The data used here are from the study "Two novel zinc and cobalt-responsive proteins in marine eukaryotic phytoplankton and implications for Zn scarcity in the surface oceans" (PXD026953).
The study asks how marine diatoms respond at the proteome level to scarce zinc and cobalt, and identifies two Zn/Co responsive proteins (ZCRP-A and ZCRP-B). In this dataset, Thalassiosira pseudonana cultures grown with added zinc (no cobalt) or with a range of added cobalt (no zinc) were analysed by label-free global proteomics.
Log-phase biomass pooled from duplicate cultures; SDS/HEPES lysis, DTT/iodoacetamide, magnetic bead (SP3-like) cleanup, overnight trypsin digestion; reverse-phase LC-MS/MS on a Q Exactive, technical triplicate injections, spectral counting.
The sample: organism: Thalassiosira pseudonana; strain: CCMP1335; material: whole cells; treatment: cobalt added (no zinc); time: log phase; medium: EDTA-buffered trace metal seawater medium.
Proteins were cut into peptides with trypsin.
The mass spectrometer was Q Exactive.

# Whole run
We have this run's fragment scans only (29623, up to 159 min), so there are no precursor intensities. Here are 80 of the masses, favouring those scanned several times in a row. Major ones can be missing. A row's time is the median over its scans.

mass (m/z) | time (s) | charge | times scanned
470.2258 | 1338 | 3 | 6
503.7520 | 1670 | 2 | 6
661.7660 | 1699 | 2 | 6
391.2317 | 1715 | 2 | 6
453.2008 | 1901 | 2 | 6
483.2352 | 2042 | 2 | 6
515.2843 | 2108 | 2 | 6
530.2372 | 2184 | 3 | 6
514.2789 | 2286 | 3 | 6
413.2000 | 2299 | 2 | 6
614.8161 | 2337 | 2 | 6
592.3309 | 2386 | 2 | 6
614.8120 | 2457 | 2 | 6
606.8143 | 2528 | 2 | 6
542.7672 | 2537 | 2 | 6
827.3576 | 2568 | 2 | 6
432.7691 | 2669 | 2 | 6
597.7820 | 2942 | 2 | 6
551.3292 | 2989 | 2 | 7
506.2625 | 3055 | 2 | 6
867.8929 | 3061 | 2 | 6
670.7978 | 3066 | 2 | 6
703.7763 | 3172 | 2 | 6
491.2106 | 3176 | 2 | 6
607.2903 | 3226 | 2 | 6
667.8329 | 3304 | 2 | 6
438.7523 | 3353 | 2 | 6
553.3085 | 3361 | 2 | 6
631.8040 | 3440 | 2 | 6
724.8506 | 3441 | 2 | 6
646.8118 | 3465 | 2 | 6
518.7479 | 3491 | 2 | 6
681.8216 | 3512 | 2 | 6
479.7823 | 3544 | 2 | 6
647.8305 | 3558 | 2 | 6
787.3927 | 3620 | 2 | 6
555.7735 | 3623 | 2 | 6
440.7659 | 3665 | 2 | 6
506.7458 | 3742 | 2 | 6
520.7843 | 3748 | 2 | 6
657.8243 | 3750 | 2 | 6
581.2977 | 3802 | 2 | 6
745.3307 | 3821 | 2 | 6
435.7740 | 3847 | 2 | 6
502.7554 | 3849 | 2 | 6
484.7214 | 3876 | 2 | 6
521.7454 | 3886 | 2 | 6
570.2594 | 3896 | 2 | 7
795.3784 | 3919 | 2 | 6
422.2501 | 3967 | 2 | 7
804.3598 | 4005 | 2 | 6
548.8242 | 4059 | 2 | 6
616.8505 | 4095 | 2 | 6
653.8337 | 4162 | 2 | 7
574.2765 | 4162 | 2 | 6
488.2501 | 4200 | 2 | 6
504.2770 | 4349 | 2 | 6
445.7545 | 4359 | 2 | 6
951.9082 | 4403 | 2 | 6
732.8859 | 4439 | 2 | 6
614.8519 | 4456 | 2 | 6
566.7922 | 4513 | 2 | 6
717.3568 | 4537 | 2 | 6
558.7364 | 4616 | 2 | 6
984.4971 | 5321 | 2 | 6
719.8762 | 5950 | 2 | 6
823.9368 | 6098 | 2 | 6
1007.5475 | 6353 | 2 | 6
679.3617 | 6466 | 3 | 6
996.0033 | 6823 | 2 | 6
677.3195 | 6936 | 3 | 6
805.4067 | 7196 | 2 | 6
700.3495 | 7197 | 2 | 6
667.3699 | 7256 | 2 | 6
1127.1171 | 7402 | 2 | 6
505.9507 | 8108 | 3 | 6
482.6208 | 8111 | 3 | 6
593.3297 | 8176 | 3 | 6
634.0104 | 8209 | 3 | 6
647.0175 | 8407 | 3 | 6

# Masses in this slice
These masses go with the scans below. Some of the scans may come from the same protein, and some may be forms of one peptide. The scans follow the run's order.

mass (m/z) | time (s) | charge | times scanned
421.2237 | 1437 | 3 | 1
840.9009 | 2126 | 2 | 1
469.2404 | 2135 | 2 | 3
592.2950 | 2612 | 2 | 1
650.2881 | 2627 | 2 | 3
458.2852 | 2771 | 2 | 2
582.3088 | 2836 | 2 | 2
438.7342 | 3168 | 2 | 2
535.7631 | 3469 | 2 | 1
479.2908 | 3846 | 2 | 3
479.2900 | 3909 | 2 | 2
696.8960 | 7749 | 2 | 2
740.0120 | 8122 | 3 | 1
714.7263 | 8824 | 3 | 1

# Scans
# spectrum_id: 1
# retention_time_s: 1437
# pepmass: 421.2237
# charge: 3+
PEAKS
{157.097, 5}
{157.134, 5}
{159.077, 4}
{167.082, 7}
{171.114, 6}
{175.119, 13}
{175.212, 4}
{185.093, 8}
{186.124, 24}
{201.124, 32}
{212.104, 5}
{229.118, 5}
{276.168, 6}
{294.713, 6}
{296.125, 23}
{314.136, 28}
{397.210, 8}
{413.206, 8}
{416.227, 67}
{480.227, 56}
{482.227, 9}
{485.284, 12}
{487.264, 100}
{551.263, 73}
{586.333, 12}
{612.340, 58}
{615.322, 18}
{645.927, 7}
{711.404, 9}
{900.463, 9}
Identified fragments: 175.119 = y1 +R, 276.168 = y2 +T, 212.104 = y3++ +M(ox), 480.227 = y4 +G, 551.263 = y5 +A, 482.227 = y9++, 171.114 = b2 +LG, 612.340 = b6, 711.404 = b7 +V, 416.227 = y4-CH4SO, 487.264 = y5-CH4SO, 586.333 = y6-CH4SO, 296.125 = int PSE-H2O, 314.136 = int PSE, 413.206 = int PSEV
Peptide call: LGKPSEVAGM(ox)TR
Reliability: 99%

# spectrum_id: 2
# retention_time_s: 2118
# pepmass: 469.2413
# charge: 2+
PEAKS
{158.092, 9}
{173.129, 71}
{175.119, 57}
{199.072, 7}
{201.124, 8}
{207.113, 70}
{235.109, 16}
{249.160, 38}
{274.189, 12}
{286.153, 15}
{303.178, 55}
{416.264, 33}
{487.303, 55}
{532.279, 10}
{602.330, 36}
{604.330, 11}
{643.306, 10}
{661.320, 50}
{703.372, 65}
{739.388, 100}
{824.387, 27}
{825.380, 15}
Identified fragments: 175.119 = y1 +R, 303.178 = y2 +Q, 416.264 = y3 +I, 487.303 = y4 +A, 602.330 = y5 +D, 703.372 = y6 +T, 235.109 = b2 +AY, 158.092 = y1-NH3, 286.153 = y2-NH3, 207.113 = a2
Peptide call: AYTDAIQR
Reliability: 99%

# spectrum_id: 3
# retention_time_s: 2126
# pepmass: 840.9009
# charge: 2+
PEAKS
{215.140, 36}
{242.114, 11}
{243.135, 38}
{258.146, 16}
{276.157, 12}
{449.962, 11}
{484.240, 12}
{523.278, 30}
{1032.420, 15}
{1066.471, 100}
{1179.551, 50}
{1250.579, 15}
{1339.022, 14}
Identified fragments: 523.278 = y5, 1066.471 = y10, 1179.551 = y11 +L, 1250.579 = y12 +A, 243.135 = b2 +LE, 484.240 = b5-H2O, 215.140 = a2
Peptide call: LESTALGQNEDTSTSK
Reliability: 90%

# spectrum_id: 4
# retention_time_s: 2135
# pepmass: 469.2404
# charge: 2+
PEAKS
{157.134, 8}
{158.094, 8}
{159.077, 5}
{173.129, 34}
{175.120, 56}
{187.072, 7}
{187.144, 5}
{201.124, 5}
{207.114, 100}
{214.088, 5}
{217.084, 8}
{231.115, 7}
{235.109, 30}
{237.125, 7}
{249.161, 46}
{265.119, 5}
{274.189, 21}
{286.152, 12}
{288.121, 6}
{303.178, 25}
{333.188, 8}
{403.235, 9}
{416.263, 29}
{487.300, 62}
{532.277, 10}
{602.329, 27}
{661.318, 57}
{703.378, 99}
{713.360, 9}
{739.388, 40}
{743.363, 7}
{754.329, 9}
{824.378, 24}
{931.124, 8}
Same precursor as scan 2 and at about the same time. Shared peaks include scan 2's b2, y1, y2, y3, y4, y5 and y6.
Identified fragments: 175.120 = y1 +R, 303.178 = y2 +Q, 416.263 = y3 +I, 487.300 = y4 +A, 602.329 = y5 +D, 703.378 = y6 +T, 235.109 = b2 +AY, 158.094 = y1-NH3, 286.152 = y2-NH3, 207.114 = a2, 159.077 = int DA-CO, 187.072 = int DA, 217.084 = int TD, 237.125 = int YT-CO, 265.119 = int YT, 288.121 = int TDA
Peptide call: AYTDAIQR
Reliability: 99%

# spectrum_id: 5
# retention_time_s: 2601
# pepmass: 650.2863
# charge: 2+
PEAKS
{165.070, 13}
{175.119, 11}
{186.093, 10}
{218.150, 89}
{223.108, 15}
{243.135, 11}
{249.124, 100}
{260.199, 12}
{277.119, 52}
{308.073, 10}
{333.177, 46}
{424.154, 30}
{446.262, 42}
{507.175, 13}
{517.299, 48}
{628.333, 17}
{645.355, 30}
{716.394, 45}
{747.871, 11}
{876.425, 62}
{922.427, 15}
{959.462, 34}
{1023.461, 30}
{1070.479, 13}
Identified fragments: 218.150 = y2 +AK, 333.177 = y3 +D, 446.262 = y4 +L, 517.299 = y5 +A, 645.355 = y6 +Q, 716.394 = y7 +A, 876.425 = y8 +C(cam), 1023.461 = y9 +M(ox), 277.119 = b2 +FE, 424.154 = b3 +M(ox), 628.333 = y6-NH3, 959.462 = y9-CH4SO, 249.124 = a2, 308.073 = int M(ox)C(cam)
Peptide call: FEM(ox)C(cam)AQALDAK
Reliability: 99%

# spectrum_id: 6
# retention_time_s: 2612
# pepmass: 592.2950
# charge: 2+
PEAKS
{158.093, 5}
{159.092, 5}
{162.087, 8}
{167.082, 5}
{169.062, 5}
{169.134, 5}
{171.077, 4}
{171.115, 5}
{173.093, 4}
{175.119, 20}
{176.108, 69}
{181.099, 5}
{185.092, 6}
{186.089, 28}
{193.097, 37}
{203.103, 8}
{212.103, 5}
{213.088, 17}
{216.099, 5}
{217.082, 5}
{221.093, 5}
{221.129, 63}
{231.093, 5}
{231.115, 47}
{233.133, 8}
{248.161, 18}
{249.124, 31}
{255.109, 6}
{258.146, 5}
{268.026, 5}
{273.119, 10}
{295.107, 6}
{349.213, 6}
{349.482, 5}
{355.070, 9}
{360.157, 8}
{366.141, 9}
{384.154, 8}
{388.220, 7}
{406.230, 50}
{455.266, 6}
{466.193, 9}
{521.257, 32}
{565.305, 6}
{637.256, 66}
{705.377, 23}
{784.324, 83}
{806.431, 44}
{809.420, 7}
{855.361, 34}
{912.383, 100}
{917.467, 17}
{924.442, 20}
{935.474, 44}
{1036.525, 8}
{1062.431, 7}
Identified fragments: 248.161 = y2 +TK, 349.213 = y3 +T, 406.230 = y4 +G, 521.257 = y5 +D, 705.377 = y7 +LA, 806.431 = y8 +T, 935.474 = y9 +E, 1036.525 = y10 +T, 249.124 = b2 +FT, 388.220 = y4-H2O, 917.467 = y9-H2O, 231.115 = b2-H2O, 360.157 = b3-H2O, 221.129 = a2
Peptide call: FTETLADGTTK
Reliability: 99%

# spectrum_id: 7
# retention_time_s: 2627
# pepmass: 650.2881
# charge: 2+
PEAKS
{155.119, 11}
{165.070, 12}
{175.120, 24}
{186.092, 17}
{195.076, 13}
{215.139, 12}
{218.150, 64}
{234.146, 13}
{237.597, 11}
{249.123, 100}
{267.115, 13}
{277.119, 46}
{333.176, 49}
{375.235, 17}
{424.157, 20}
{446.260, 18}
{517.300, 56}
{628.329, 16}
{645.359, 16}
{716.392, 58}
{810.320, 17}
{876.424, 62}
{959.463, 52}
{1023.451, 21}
The same precursor as scan 5 and at about the same time. Recurring here: that scan's y2, y3, y4, y5, y6, y7, y8 and y9.
Identified fragments: 218.150 = y2 +AK, 333.176 = y3 +D, 446.260 = y4 +L, 517.300 = y5 +A, 645.359 = y6 +Q, 716.392 = y7 +A, 876.424 = y8 +C(cam), 1023.451 = y9 +M(ox), 277.119 = b2 +FE, 424.157 = b3 +M(ox), 628.329 = y6-NH3, 959.463 = y9-CH4SO, 249.123 = a2
Peptide call: FEM(ox)C(cam)AQALDAK
Reliability: 99%

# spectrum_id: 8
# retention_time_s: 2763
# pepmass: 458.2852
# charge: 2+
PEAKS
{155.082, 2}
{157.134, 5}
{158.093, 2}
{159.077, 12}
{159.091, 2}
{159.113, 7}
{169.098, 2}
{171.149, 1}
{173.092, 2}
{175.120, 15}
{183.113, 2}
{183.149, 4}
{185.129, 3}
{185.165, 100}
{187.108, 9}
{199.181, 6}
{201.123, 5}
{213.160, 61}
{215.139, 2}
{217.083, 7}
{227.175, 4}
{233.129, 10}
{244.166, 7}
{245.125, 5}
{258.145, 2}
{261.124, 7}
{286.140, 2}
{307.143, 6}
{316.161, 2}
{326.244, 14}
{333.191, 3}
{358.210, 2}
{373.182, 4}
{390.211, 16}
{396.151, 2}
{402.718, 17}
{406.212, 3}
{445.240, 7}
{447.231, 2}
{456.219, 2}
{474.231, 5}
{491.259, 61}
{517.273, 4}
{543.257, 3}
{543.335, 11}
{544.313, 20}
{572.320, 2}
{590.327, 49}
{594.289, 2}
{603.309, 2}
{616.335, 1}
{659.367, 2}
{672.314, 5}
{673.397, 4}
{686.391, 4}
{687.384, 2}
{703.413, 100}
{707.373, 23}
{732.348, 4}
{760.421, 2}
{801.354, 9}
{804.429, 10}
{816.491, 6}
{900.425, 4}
Identified fragments: 175.120 = y1 +R, 333.191 = y3 +AS, 390.211 = y4 +G, 491.259 = y5 +T, 590.327 = y6 +V, 703.413 = y7 +L, 816.491 = y8 +I, 213.160 = b2 +VI, 326.244 = b3 +L, 158.093 = y1-NH3, 245.125 = y2-NH3, 316.161 = y3-NH3, 373.182 = y4-NH3, 474.231 = y5-NH3, 572.320 = y6-H2O, 686.391 = y7-NH3, 185.165 = a2, 159.077 = int TG, 183.113 = int VT-H2O, 199.181 = int IL-CO, 201.123 = int VT, 227.175 = int IL, 258.145 = int VTG
Peptide call: VILVTGASR
Reliability: 99%

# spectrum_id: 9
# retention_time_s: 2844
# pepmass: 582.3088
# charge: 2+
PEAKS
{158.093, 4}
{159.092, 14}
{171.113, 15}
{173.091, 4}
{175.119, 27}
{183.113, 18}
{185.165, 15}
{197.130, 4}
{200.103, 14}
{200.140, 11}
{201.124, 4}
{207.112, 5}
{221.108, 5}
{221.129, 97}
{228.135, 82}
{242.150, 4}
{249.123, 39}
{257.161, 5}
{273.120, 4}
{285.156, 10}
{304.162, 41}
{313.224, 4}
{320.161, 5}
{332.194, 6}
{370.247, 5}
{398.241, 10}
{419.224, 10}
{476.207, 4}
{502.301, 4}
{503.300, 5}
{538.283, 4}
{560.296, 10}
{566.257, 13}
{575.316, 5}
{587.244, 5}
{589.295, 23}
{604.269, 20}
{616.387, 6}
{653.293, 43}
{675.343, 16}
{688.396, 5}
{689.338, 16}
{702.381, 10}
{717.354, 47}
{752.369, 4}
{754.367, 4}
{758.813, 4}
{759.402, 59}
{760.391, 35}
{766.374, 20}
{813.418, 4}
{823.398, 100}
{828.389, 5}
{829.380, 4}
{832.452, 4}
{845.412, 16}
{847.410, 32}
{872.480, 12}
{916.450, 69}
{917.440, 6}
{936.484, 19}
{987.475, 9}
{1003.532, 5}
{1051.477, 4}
Identified fragments: 332.194 = y3 +NAK, 419.224 = y4 +S, 566.257 = y5 +M(ox), 653.293 = y6 +S, 766.374 = y7 +L, 823.398 = y8 +G, 936.484 = y9 +I, 228.135 = b3 +AGV, 398.241 = b5 +IG, 201.124 = y2-NH3, 589.295 = y6-CH4SO, 702.381 = y7-CH4SO, 759.402 = y8-CH4SO, 872.480 = y9-CH4SO, 538.283 = y11-NH3++, 200.140 = a3, 370.247 = a5, 273.120 = int SNA
Peptide call: AGVIGLSM(ox)SNAK
Reliability: 99%

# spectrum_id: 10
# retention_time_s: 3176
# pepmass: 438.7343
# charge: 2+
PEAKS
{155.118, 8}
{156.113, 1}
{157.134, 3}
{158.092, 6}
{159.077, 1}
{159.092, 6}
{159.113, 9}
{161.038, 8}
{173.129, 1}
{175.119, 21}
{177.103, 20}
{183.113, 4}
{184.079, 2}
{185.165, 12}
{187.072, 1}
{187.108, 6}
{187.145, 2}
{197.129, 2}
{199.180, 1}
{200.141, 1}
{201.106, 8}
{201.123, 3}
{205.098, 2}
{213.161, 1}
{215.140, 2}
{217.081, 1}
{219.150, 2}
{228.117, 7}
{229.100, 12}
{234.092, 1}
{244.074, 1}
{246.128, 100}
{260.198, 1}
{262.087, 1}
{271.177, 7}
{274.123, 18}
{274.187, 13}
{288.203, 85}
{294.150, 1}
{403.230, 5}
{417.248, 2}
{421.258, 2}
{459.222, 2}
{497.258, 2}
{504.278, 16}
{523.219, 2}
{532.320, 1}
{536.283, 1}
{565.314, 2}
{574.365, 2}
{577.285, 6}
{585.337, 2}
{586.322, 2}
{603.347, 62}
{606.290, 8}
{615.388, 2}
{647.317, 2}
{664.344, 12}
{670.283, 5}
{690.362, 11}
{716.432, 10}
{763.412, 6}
Identified fragments: 175.119 = y1 +R, 288.203 = y2 +L, 403.230 = y3 +D, 504.278 = y4 +T, 603.347 = y5 +V, 716.432 = y6 +I, 274.123 = b2 +C(cam)I, 158.092 = y1-NH3, 271.177 = y2-NH3, 585.337 = y5-H2O, 586.322 = y5-NH3, 246.128 = a2, 173.129 = int VT-CO, 183.113 = int VT-H2O, 185.165 = int IV-CO, 201.123 = int VT, 213.161 = int IV, 217.081 = int TD
Peptide call: C(cam)IVTDLR
Reliability: 99%

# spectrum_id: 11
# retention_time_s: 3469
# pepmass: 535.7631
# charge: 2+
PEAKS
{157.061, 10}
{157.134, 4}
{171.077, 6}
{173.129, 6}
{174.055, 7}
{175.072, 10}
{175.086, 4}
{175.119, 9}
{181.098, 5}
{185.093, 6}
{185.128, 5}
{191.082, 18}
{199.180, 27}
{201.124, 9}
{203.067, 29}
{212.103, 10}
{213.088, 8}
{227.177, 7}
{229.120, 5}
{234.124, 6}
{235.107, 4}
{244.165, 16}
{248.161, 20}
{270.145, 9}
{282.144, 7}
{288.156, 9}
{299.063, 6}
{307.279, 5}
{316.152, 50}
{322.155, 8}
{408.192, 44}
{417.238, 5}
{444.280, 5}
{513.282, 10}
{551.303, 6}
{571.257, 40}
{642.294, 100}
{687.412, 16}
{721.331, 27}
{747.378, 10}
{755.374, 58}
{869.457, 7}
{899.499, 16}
Identified fragments: 248.161 = y2 +TK, 408.192 = y3 +C(cam), 571.257 = y4 +Y, 642.294 = y5 +A, 755.374 = y6 +L, 203.067 = b2 +SD, 316.152 = b3 +L, 175.072 = a2, 288.156 = a3, 157.134 = int LA-CO, 185.128 = int LA, 199.180 = int LL-CO, 201.124 = int DL-CO, 227.177 = int LL, 229.120 = int DL, 235.107 = int AY
Peptide call: SDLLAYC(cam)TK
Reliability: 99%

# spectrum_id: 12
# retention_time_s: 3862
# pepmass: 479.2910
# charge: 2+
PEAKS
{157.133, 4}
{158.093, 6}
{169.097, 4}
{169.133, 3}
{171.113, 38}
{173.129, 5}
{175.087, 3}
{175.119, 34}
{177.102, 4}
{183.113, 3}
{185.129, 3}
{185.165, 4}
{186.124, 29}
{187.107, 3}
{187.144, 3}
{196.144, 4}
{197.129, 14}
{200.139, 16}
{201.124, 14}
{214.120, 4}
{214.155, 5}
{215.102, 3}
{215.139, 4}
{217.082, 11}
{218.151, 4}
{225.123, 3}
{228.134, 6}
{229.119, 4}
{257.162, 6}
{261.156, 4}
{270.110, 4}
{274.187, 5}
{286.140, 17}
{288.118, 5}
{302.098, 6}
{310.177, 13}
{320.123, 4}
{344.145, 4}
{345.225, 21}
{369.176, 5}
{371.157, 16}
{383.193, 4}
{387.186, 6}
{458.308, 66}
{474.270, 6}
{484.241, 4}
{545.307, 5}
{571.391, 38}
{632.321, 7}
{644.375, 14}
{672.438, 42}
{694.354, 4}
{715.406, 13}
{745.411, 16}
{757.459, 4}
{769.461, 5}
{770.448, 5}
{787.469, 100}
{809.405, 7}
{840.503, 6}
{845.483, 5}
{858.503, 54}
Identified fragments: 175.119 = y1 +R, 274.187 = y2 +V, 345.225 = y3 +A, 458.308 = y4 +L, 571.391 = y5 +I, 672.438 = y6 +T, 787.469 = y7 +D, 858.503 = y8 +A, 171.113 = b2 +VA, 286.140 = b3 +D, 387.186 = b4 +T, 158.093 = y1-NH3, 257.162 = y2-NH3, 769.461 = y7-H2O, 770.448 = y7-NH3, 840.503 = y8-H2O, 369.176 = b4-H2O, 157.133 = int LA-CO, 185.129 = int LA, 187.144 = int TI-CO, 197.129 = int TI-H2O, 215.139 = int TI, 217.082 = int DT, 270.110 = int ADT-H2O, 288.118 = int ADT
Peptide call: VADTILAVR
Reliability: 99%

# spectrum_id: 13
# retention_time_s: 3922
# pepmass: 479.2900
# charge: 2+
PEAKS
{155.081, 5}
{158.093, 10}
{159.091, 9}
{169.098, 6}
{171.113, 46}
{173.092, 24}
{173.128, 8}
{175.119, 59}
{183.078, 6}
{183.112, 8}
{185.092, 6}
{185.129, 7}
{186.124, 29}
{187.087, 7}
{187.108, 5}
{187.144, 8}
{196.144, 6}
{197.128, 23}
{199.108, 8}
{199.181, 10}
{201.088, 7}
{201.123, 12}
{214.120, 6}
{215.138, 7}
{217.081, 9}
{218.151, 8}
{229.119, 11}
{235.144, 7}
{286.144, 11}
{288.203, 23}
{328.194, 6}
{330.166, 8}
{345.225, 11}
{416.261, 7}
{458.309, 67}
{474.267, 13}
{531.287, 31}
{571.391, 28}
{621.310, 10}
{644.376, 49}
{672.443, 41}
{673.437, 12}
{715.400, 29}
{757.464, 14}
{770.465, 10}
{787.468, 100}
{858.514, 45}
Same precursor as scan 12. The peaks in common include that scan's b2, b3, y1, y3, y4, y5, y6 and y7.
Identified fragments: 175.119 = y1 +R, 345.225 = y3 +AV, 458.309 = y4 +L, 571.391 = y5 +I, 672.443 = y6 +T, 787.468 = y7 +D, 171.113 = b2 +VA, 286.144 = b3 +D, 158.093 = y1-NH3, 328.194 = y3-NH3, 185.129 = int LA, 187.144 = int TI-CO, 197.128 = int TI-H2O, 215.138 = int TI, 217.081 = int DT, 330.166 = int DTI
Peptide call: VADTILAVR
Reliability: 99%

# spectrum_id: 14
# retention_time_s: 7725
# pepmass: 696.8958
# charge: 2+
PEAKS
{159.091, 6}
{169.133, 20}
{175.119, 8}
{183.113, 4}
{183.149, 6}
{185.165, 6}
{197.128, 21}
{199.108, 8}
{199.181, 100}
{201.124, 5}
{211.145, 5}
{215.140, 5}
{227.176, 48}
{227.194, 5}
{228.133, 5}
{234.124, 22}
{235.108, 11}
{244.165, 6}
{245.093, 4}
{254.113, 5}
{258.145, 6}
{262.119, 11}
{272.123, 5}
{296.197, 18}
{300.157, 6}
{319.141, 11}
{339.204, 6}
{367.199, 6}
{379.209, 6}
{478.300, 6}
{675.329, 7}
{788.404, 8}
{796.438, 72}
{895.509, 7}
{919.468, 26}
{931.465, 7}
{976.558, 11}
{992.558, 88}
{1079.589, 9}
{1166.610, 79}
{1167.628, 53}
Identified fragments: 175.119 = y1 +R, 796.438 = y6, 895.509 = y7 +V, 992.558 = y8 +P, 1079.589 = y9 +S, 227.176 = b2 +LL, 296.197 = b3-H2O, 199.181 = a2, 169.133 = int PV-CO, 183.113 = int LS-H2O, 183.149 = int PL-CO, 197.128 = int PV, 201.124 = int LS, 211.145 = int PL, 254.113 = int SSP-H2O, 272.123 = int SSP
Peptide call: LLSSPVPLFYTR
Reliability: 99%

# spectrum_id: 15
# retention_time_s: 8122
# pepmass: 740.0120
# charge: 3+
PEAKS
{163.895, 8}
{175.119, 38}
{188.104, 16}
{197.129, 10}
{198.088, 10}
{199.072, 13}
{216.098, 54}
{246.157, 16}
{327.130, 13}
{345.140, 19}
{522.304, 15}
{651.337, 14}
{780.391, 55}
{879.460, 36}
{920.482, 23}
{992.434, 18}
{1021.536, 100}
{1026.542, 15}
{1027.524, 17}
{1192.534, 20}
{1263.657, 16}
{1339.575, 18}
Identified fragments: 175.119 = y1 +R, 246.157 = y2 +A, 522.304 = y4 +LY, 780.391 = y6 +EE, 879.460 = y7 +V, 992.434 = b9, 1339.575 = b12 +EAF
Peptide call: HLSPPSEDEEAFVEELYAR
Reliability: 90%

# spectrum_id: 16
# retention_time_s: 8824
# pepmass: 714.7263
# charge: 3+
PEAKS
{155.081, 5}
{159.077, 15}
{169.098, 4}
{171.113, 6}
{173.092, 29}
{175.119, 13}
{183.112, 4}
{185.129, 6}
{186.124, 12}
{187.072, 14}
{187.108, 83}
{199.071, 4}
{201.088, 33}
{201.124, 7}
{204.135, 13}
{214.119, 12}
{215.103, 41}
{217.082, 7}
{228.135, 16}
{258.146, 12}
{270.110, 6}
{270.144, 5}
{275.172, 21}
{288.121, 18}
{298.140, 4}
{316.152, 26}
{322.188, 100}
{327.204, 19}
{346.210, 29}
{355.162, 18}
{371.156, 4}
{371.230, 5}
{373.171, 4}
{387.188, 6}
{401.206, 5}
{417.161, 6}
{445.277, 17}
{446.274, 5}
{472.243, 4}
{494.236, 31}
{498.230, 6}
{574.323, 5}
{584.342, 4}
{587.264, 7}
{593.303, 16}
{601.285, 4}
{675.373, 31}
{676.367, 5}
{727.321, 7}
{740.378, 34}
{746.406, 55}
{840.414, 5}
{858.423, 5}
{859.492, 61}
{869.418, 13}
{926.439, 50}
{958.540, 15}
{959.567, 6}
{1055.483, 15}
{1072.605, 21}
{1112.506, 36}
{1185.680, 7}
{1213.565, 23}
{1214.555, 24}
Identified fragments: 204.135 = y2 +GK, 275.172 = y3 +A, 346.210 = y4 +A, 445.277 = y5 +V, 574.323 = y6 +E, 675.373 = y7 +T, 746.406 = y8 +A, 859.492 = y9 +I, 1072.605 = y11 +NV, 1185.680 = y12 +L, 201.088 = b2 +AE, 288.121 = b3 +S, 417.161 = b4 +E, 587.264 = b6 +VA, 858.423 = b9 +LSA, 186.124 = y2-H2O, 187.108 = y2-NH3, 258.146 = y3-NH3, 584.342 = y12-H2O++, 270.110 = b3-H2O, 840.414 = b9-H2O, 173.092 = a2, 159.077 = int SA, 171.113 = int VA, 183.112 = int LS-H2O, 185.129 = int AL, 199.071 = int ES-H2O, 201.124 = int LS, 214.119 = int NV, 217.082 = int ES, 228.135 = int LN, 298.140 = int SEV-H2O, 316.152 = int SEV, 327.204 = int VLN, 371.230 = int VALS, 387.188 = int SEVA, 401.206 = int ATEV
Peptide call: AESEVALSAVLNVIATEVAAGK
Reliability: 99%

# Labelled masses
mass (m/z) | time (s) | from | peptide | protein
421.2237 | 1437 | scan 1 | LGKPSEVAGM(ox)TR | 3-oxoacyl-[acyl-carrier-protein] reductase (B8BTK3)
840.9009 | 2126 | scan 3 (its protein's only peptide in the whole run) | LESTALGQNEDTSTSK | Uncharacterized protein (B8BRH9) (rests on one peptide)
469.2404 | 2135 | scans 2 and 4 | AYTDAIQR | Uncharacterized protein (B8C819)
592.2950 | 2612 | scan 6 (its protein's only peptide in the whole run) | FTETLADGTTK | NADH-cytochrome b5 reductase (B8BZU1) (rests on one peptide)
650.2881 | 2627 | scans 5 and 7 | FEM(ox)C(cam)AQALDAK | ASSY
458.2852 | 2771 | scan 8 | VILVTGASR | 3-oxoacyl-[acyl-carrier-protein] reductase (B8BTK3)
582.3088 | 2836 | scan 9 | AGVIGLSM(ox)SNAK | 3-oxoacyl-[acyl-carrier-protein] reductase (B8BTK3)
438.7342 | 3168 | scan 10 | C(cam)IVTDLR | ASSY
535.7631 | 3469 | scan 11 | SDLLAYC(cam)TK | ASSY
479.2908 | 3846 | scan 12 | VADTILAVR | Translation factor tu domain 2 (B8C469)
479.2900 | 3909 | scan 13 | VADTILAVR | Translation factor tu domain 2 (B8C469)
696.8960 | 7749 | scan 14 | LLSSPVPLFYTR | Uncharacterized protein (B8C0D9)
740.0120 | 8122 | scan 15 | HLSPPSEDEEAFVEELYAR | Uncharacterized protein (B8C0D9)
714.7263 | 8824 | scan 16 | AESEVALSAVLNVIATEVAAGK | Uncharacterized protein (B8LEE8)

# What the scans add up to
- Scans 1, 8 and 9: 3 peptides of 3-oxoacyl-[acyl-carrier-protein] reductase (THAPSDRAFT_270321, B8BTK3, Thalassiosira pseudonana). These scans cover residues 74-82, 227-238 and 280-291 of its 317 residues.
- Scans 5, 7, 10 and 11: 3 peptides of Argininosuccinate synthase (ASSY, B5YLI4, Thalassiosira pseudonana). These scans cover residues 62-68, 131-141 and 161-169 of its 418 residues.
- Scans 14 and 15: 2 peptides of Uncharacterized protein (THAPSDRAFT_4820, B8C0D9, Thalassiosira pseudonana). These scans cover residues 232-250 and 307-318 of its 408 residues.